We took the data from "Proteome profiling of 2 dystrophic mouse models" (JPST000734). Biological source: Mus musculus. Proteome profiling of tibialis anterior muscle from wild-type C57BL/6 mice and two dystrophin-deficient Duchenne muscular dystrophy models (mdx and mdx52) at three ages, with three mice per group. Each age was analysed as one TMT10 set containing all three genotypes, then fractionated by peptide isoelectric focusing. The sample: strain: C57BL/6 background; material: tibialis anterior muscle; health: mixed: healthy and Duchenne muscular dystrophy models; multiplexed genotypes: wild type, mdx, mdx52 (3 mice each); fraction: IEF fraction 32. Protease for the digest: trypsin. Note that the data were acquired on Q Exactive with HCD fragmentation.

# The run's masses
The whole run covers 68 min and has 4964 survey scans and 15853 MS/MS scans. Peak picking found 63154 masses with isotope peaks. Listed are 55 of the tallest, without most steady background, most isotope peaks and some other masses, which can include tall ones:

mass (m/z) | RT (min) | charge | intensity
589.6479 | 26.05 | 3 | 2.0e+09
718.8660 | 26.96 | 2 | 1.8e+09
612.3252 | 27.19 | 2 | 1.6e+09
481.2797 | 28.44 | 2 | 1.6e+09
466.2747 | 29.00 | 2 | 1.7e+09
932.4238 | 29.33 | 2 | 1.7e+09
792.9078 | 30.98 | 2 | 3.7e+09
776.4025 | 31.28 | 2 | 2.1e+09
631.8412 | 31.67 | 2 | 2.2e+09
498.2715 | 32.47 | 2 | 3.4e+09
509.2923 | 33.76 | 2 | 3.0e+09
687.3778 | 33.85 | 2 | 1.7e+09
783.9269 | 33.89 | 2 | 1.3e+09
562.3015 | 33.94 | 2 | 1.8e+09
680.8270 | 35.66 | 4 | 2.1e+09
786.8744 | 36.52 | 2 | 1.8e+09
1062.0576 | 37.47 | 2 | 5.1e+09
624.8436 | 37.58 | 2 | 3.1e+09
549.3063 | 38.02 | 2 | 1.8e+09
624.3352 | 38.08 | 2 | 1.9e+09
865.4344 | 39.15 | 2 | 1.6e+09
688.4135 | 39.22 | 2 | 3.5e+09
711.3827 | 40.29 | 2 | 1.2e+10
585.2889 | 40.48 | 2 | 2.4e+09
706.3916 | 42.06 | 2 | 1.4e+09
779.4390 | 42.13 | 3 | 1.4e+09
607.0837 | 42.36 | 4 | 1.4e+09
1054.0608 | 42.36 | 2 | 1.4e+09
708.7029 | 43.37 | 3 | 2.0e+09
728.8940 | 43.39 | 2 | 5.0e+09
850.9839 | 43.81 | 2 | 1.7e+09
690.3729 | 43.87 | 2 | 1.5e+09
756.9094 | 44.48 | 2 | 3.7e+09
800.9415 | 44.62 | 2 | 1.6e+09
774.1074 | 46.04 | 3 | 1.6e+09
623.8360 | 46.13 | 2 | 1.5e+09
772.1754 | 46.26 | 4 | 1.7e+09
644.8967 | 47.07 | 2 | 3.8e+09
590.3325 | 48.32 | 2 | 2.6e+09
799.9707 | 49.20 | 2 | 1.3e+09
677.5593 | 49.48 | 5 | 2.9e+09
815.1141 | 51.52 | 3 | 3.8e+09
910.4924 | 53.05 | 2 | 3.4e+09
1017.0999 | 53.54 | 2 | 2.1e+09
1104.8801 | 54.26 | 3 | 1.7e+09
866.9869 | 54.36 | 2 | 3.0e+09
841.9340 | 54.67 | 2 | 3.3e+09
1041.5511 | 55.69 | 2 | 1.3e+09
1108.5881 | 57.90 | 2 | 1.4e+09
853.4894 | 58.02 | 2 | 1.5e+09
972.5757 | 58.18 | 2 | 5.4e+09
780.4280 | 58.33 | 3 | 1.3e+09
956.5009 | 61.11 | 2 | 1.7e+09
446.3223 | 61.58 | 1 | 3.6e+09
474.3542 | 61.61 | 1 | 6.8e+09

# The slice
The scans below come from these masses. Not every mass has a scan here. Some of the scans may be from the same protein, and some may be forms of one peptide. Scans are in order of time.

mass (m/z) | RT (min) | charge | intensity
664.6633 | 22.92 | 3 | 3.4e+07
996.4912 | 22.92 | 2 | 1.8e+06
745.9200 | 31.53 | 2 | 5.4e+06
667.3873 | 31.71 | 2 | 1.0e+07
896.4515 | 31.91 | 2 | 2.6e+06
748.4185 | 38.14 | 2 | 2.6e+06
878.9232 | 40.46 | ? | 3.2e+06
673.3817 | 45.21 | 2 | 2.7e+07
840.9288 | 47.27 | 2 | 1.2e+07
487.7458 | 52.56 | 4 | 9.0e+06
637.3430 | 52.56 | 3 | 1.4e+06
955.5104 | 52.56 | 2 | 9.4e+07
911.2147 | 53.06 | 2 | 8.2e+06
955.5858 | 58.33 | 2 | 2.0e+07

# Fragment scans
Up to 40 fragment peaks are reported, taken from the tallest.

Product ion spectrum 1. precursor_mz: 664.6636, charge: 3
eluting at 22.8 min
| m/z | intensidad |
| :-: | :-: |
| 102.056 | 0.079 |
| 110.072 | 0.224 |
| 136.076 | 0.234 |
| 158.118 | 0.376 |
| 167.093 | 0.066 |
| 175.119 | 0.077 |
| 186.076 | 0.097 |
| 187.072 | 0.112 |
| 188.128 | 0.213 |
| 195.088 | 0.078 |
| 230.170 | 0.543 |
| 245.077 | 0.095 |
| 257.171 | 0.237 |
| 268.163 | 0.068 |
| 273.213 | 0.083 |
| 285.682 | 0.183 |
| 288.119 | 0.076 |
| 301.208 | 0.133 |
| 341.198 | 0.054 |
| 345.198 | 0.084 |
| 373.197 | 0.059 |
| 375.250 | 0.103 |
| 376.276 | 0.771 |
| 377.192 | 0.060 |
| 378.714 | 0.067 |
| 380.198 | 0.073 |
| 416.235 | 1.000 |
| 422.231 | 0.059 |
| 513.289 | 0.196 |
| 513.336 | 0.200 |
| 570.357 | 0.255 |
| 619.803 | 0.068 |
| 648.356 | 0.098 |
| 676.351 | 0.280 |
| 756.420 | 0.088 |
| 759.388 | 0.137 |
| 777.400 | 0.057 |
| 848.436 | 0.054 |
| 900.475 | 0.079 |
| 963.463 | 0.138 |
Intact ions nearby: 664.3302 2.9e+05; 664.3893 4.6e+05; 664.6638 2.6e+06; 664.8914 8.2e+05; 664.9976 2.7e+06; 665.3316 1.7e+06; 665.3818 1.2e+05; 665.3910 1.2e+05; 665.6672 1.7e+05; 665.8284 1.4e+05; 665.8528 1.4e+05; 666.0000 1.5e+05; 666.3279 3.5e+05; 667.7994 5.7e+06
Shortlist:
  [TMT6plex]-ADPYTADEGSGEGHK[TMT6plex], probability 99%
Fragment ions:
376.276  y1
513.336  y2
257.171  y2^2
570.357  y3
285.682  y3^2
756.420  y5
378.714  y5^2
422.231  y6^2
900.475  y7
301.208  b1
416.235  b2
513.289  b3
676.351  b4
777.400  b5
848.436  b6
963.463  b7
341.198  y4-H2O^2
759.388  b5-H2O
273.213  a1
648.356  a4
167.093  int(GH-CO)
187.072  int(AD)
195.088  int(GH)
245.077  int(DE)
288.119  int(TAD)
102.056  immonium E
110.072  immonium H
136.076  immonium Y
230.170  whole tag

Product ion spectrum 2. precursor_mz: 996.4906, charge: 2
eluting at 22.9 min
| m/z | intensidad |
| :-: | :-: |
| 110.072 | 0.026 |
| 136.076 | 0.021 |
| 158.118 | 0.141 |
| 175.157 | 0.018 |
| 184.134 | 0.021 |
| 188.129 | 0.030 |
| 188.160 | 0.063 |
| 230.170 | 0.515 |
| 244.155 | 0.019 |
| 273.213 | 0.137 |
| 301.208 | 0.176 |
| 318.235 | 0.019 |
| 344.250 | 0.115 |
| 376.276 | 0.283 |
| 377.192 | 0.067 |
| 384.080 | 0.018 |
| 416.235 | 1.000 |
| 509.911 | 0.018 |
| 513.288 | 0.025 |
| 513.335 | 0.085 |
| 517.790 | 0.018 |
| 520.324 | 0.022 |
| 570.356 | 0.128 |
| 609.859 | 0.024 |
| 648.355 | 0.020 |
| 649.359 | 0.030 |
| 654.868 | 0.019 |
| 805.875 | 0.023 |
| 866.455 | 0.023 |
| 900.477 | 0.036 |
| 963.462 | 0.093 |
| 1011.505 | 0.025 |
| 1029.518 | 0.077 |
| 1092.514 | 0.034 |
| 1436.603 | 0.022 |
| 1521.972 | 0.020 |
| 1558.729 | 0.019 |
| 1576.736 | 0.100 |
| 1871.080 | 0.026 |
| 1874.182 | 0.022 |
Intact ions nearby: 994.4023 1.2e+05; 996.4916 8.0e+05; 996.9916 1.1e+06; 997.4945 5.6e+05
The same neutral mass as scan 1, at another charge and at about the same time. The peaks in common include scan 1's b1, b2, b3, b7, y1, y2, y3 and y7.
Shortlist:
  [TMT6plex]-ADPYTADEGSGEGHK[TMT6plex], probability 99%
Fragment ions:
376.276  y1
513.335  y2
570.356  y3
900.477  y7
1029.518  y8
1576.736  y13
301.208  b1
416.235  b2
513.288  b3
963.462  b7
1092.514  b8
1011.505  y8-H2O
1558.729  y13-H2O
273.213  a1
110.072  immonium H
136.076  immonium Y
230.170  whole tag

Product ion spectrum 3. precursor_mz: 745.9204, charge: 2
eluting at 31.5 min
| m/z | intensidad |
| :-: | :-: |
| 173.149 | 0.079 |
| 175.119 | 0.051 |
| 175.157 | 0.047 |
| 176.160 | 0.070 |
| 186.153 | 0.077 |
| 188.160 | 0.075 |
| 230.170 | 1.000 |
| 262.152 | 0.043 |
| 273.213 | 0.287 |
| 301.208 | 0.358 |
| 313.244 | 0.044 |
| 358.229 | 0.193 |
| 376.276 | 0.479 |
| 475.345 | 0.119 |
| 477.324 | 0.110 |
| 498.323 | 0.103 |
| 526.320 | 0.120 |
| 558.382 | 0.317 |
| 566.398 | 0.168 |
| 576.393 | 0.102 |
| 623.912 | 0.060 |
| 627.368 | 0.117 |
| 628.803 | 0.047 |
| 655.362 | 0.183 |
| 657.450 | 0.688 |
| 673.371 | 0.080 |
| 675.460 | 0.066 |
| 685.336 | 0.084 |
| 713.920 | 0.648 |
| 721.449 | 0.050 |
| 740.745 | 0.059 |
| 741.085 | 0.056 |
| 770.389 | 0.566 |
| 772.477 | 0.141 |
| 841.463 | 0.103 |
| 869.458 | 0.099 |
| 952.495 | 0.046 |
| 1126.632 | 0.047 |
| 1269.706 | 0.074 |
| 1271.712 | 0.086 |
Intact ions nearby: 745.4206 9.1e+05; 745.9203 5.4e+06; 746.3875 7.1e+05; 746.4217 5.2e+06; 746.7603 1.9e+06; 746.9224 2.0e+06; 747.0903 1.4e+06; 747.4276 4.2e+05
Shortlist:
  [TMT6plex]-AGPAEN[Deamidated]VM[Oxidation]VK[TMT6plex], probability 99%
Fragment ions:
376.276  y1
475.345  y2
721.449  y4
301.208  b1
358.229  b2
526.320  b4
655.362  b5
770.389  b6
869.458  b7
558.382  y3-CH4SO
657.450  y4-CH4SO
772.477  y5-CH4SO
1126.632  y9-CH4SO
952.495  b8-CH4SO
273.213  a1
498.323  a4
627.368  a5
841.463  a7
713.920  precursor-CH4SO^2
230.170  whole tag

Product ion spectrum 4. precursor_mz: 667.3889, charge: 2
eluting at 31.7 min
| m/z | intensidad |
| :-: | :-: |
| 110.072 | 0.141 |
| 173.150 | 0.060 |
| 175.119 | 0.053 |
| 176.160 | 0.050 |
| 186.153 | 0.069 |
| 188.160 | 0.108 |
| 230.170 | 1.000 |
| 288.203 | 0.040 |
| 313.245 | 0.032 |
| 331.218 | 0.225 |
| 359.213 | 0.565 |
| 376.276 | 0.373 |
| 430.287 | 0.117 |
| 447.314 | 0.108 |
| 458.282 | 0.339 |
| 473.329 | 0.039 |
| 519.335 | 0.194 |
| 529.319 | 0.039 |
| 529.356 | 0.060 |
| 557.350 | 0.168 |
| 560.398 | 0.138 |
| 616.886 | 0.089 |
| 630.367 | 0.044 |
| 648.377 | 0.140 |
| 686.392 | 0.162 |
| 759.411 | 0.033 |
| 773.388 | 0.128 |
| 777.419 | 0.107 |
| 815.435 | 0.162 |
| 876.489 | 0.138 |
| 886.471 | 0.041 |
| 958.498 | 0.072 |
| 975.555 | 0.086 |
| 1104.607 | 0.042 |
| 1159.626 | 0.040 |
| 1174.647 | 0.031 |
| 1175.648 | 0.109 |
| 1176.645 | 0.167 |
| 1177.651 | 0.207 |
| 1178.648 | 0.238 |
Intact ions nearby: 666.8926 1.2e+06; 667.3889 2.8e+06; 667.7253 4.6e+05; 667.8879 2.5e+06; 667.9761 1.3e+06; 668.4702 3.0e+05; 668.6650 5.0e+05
Shortlist:
  [TMT6plex]-EVVEEE[Methyl]K[TMT6plex], probability 90%
Fragment ions:
376.276  y1
519.335  y2
648.377  y3
777.419  y4
876.489  y5
975.555  y6
359.213  b1
458.282  b2
557.350  b3
686.392  b4
815.435  b5
958.498  b6
630.367  y3-H2O
759.411  y4-H2O
331.218  a1
430.287  a2
529.356  a3
230.170  whole tag

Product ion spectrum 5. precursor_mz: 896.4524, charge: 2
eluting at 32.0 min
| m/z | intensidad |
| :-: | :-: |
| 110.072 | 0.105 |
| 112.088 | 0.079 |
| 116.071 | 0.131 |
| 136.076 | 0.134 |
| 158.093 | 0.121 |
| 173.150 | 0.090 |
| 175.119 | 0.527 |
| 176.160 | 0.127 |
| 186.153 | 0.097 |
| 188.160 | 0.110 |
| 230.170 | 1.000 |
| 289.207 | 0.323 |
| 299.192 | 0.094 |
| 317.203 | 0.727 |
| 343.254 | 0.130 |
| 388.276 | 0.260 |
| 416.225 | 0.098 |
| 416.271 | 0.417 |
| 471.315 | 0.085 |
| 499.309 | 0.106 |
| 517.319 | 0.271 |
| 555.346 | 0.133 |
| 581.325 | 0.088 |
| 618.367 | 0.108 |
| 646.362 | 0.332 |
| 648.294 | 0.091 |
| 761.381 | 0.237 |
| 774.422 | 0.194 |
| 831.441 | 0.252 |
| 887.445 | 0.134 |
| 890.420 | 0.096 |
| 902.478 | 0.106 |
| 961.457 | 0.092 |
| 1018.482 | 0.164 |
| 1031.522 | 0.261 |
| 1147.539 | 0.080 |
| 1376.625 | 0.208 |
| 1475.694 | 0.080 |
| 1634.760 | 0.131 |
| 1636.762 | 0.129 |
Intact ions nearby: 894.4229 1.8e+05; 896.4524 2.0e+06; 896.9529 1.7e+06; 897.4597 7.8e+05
Shortlist:
  [TMT6plex]-SVTEQGAELSNE[Methyl]ER, probability 45%
  [TMT6plex]-SVTEQGAELSNEE[Methyl]R, probability 45%
Fragment ions, taking the likeliest candidate:
175.119  y1
648.294  y5
761.381  y6
890.420  y7
961.457  y8
1018.482  y9
1376.625  y12
1475.694  y13
317.203  b1
416.271  b2
517.319  b3
646.362  b4
774.422  b5
831.441  b6
902.478  b7
1031.522  b8
158.093  y1-NH3
499.309  b3-H2O
289.207  a1
388.276  a2
618.367  a4
887.445  precursor-H2O^2
112.088  immonium R-NH3
230.170  whole tag

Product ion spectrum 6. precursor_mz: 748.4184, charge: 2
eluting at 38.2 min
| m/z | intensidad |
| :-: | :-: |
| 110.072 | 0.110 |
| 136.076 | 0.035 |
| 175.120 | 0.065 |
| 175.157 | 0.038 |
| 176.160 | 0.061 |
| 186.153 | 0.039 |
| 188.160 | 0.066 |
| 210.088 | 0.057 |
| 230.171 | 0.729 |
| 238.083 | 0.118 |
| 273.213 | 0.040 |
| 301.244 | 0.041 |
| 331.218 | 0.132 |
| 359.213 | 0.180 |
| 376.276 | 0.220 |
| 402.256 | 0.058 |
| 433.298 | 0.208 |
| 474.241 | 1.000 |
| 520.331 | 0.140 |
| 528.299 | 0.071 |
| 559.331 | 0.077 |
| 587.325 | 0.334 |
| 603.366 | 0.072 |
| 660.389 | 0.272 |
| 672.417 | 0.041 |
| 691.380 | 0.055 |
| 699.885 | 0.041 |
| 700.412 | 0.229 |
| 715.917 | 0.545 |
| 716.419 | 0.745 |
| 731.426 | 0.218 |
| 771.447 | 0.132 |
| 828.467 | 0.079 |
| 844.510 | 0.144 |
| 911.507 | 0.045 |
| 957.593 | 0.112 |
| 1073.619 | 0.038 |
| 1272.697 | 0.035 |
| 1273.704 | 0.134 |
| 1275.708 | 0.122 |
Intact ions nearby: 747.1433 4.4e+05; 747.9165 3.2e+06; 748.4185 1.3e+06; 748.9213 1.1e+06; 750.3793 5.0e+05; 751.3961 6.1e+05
Shortlist:
  [TMT6plex]-EDILAGM[Oxidation]SGK[TMT6plex] via the M+1 peak, probability 99%
Fragment ions:
376.276  y1
433.298  y2
520.331  y3
359.213  b1
474.241  b2
587.325  b3
700.412  b4
771.447  b5
828.467  b6
603.366  y4-CH4SO
660.389  y5-CH4SO
731.426  y6-CH4SO
844.510  y7-CH4SO
957.593  y8-CH4SO
911.507  b7-CH4SO
331.218  a1
559.331  a3
672.417  a4
715.917  precursor-CH4SO^2
230.171  whole tag
716.419  precursor-CH4SO^2 iso1

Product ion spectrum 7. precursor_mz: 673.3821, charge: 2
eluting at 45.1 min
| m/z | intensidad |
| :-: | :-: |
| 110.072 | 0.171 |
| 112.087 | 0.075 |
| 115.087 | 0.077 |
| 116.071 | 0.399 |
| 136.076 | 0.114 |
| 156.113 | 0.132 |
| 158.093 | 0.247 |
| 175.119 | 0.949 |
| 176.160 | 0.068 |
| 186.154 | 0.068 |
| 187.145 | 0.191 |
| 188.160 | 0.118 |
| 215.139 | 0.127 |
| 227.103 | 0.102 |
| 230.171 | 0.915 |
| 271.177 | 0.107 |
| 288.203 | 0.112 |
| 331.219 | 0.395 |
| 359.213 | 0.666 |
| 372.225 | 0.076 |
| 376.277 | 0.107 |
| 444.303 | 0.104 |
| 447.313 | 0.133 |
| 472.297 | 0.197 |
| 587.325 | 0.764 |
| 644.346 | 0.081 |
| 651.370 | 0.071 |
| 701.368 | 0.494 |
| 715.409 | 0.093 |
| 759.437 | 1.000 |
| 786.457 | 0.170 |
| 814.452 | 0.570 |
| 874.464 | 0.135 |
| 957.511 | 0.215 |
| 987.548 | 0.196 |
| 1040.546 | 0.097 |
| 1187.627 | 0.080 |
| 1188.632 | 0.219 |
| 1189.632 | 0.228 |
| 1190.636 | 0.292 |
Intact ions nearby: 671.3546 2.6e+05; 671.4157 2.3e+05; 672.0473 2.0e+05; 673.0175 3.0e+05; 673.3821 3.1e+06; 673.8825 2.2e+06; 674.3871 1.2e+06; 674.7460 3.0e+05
Shortlist:
  [TMT6plex]-EIDGGLE[Methyl]TLR, probability 90%
Fragment ions:
175.119  y1
288.203  y2
759.437  y7
874.464  y8
987.548  y9
359.213  b1
472.297  b2
587.325  b3
644.346  b4
701.368  b5
814.452  b6
957.511  b7
158.093  y1-NH3
271.177  y2-NH3
372.225  y3-NH3
1040.546  b8-H2O
331.219  a1
444.303  a2
786.457  a6
187.145  int(TL-CO)
215.139  int(TL)
112.087  immonium R-NH3
230.171  whole tag

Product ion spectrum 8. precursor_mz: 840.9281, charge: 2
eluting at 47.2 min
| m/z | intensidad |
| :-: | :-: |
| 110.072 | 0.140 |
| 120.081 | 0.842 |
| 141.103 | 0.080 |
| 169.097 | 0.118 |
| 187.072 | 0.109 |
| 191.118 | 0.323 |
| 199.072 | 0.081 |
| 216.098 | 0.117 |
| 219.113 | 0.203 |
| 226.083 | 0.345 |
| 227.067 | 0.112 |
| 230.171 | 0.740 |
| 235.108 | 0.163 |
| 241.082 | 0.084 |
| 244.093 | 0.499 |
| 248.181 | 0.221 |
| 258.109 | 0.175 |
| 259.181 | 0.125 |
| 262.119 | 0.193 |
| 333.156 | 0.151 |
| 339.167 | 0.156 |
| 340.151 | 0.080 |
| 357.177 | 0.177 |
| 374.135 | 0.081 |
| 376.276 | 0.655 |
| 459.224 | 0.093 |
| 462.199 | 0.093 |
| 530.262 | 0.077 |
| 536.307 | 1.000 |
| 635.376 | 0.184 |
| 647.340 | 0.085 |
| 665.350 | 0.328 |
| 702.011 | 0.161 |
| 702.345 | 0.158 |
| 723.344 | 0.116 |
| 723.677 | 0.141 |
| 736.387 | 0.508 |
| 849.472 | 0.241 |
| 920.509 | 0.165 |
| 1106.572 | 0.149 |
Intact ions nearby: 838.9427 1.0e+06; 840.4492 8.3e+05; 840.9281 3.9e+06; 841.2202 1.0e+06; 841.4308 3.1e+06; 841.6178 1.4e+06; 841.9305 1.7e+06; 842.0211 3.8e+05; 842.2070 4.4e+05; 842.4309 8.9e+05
Shortlist:
  AFNELGEALAEC[Carbamidomethyl]K[TMT6plex], probability 99%
Fragment ions:
376.276  y1
536.307  y2
665.350  y3
736.387  y4
849.472  y5
920.509  y6
1106.572  y8
219.113  b2
333.156  b3
462.199  b4
647.340  y3-H2O
191.118  a2
187.072  int(GE)
216.098  int(NE-CO)
226.083  int(NE-H2O)
244.093  int(NE)
258.109  int(GEA)
262.119  int(FN)
339.167  int(NEL-H2O)
357.177  int(NEL)
120.081  immonium F
230.171  whole tag

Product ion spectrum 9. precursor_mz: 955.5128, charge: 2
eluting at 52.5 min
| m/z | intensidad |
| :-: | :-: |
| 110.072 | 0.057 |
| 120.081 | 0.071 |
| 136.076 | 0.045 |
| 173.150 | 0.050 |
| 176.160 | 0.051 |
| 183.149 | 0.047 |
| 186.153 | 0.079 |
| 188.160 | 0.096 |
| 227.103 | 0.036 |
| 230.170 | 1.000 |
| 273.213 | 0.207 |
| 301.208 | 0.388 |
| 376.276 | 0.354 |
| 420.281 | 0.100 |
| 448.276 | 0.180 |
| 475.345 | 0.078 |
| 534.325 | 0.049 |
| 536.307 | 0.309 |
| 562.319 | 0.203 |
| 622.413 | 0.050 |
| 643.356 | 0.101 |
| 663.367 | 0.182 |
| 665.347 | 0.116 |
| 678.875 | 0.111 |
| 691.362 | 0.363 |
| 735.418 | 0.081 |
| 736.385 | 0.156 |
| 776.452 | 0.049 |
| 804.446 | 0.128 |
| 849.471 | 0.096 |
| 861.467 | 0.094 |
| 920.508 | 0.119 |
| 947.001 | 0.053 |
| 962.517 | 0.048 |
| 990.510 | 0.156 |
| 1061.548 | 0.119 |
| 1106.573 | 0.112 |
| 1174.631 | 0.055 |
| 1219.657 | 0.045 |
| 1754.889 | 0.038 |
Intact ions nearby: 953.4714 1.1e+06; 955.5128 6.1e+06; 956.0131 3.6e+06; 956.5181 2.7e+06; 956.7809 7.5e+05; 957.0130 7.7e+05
Compared with scan 8, this peptide measures about 229.17 Da heavier. The peaks in common include that scan's y1, y2, y3, y4, y5, y6 and y8. Shifted by that mass: that scan's b2 to 448.276, b3 to 562.319, b4 to 691.362.
Shortlist:
  [TMT6plex]-AFNELGEALAEC[Carbamidomethyl]K[TMT6plex], probability 99%
Fragment ions:
376.276  y1
536.307  y2
665.347  y3
736.385  y4
849.471  y5
920.508  y6
1106.573  y8
1219.657  y9
301.208  b1
448.276  b2
562.319  b3
691.362  b4
804.446  b5
861.467  b6
990.510  b7
1061.548  b8
1174.631  b9
273.213  a1
420.281  a2
534.325  a3
663.367  a4
776.452  a5
962.517  a7
947.001  precursor-NH3^2
120.081  immonium F
230.170  whole tag

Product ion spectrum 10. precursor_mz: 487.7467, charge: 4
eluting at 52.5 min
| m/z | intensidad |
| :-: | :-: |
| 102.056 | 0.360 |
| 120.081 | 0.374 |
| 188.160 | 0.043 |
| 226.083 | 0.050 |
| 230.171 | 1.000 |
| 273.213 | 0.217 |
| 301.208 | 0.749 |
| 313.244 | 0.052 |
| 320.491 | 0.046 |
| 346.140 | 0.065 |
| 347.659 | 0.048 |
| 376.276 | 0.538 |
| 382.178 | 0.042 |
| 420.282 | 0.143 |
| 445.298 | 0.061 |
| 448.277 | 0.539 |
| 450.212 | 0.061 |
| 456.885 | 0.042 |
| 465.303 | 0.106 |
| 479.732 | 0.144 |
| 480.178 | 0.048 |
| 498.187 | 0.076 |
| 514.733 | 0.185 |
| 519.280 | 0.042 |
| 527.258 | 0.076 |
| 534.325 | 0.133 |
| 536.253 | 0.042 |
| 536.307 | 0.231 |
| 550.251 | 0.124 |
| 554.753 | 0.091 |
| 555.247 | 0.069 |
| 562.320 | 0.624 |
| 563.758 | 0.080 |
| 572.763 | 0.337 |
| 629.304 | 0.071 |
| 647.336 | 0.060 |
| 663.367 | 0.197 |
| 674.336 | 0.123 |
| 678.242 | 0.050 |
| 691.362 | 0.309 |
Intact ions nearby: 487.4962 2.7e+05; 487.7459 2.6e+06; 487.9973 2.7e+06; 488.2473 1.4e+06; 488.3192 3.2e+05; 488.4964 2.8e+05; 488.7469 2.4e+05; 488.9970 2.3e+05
Compared with scan 9, this peptide measures about 37.95 Da heavier. Recurring here: scan 9's b1, b2, b3, b4, y1 and y2.
Shortlist:
  [TMT6plex]-AFNELGEALAEC[Carbamidomethyl]K[TMT6plex], carrying a potassium ion in place of a proton (+37.956 Da) at an undetermined site, probability 90%
Fragment ions:
376.276  y1
536.307  y2
572.763  y8^2
629.304  y9^2
301.208  b1
448.277  b2
562.320  b3
691.362  b4
519.280  y2-NH3
647.336  y3-H2O
563.758  y8-H2O^2
674.336  b4-NH3
273.213  a1
420.282  a2
534.325  a3
663.367  a4
102.056  immonium E
120.081  immonium F
230.171  whole tag

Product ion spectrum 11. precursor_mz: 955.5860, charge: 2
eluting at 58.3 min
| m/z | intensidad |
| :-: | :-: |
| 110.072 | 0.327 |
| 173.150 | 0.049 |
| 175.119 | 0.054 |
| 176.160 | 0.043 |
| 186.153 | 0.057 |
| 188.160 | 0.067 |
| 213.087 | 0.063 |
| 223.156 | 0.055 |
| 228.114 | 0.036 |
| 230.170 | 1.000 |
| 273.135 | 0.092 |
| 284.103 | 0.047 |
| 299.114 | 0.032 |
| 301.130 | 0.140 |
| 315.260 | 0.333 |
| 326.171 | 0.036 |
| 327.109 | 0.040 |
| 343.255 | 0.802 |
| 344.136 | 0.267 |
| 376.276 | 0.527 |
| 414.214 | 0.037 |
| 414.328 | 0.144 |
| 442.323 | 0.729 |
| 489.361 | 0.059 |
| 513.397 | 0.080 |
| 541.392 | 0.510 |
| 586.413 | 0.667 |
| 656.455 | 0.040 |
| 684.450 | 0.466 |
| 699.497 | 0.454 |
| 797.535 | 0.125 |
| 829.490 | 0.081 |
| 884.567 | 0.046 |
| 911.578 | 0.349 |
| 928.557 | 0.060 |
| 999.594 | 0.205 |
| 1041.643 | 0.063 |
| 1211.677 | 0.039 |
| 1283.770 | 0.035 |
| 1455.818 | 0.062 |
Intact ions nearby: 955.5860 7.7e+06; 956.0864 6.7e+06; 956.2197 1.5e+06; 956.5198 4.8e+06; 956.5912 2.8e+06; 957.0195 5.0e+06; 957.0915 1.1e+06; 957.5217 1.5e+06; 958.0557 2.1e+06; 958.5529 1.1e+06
Shortlist:
  [TMT6plex]-LVVE[Methyl]ISDPDLPLK[TMT6plex], probability 90%
Fragment ions:
376.276  y1
489.361  y2
586.413  y3
699.497  y4
911.578  y6
343.255  b1
442.323  b2
541.392  b3
684.450  b4
797.535  b5
884.567  b6
999.594  b7
1211.677  b9
315.260  a1
414.328  a2
513.397  a3
656.455  a4
213.087  int(DP)
326.171  int(PDL)
230.170  whole tag

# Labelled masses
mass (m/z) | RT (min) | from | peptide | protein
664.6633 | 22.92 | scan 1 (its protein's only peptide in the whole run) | [TMT6plex]-ADPYTADEGSGEGHK[TMT6plex] | Usp47 (rests on one peptide)
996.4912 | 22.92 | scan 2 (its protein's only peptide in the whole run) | [TMT6plex]-ADPYTADEGSGEGHK[TMT6plex] | Usp47 (rests on one peptide)
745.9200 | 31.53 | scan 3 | [TMT6plex]-AGPAEN[Deamidated]VM[Oxidation]VK[TMT6plex] | Mybpc2
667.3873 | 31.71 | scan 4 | [TMT6plex]-EVVEEE[Methyl]K[TMT6plex] | Mybpc2
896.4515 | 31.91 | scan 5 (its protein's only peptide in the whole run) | [TMT6plex]-SVTEQGAELSNE[Methyl]ER (site uncertain) | Ywhaz (rests on one peptide)
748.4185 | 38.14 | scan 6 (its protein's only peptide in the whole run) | [TMT6plex]-EDILAGM[Oxidation]SGK[TMT6plex] via the M+1 peak | Top2b (rests on one peptide)
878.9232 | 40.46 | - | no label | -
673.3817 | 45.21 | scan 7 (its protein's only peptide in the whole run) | [TMT6plex]-EIDGGLE[Methyl]TLR | Etfb (rests on one peptide)
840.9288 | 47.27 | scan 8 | AFNELGEALAEC[Carbamidomethyl]K[TMT6plex] | Mybpc2
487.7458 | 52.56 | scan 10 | [TMT6plex]-AFNELGEALAEC[Carbamidomethyl]K[TMT6plex] with a potassium ion in place of a proton (+37.956 Da) (unlocalised) | Mybpc2
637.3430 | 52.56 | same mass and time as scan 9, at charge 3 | [TMT6plex]-AFNELGEALAEC[Carbamidomethyl]K[TMT6plex] | Mybpc2
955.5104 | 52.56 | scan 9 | [TMT6plex]-AFNELGEALAEC[Carbamidomethyl]K[TMT6plex] | Mybpc2
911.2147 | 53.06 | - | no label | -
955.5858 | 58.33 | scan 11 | [TMT6plex]-LVVE[Methyl]ISDPDLPLK[TMT6plex] | Mybpc2

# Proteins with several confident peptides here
- Scans 3, 4, 8, 9, 10 and 11: 4 peptides of Myosin-binding protein C, fast-type (Mybpc2, Q5XKE0). These scans cover residues 188-194, 271-283, 928-937 and 1117-1129 of its 1136 residues.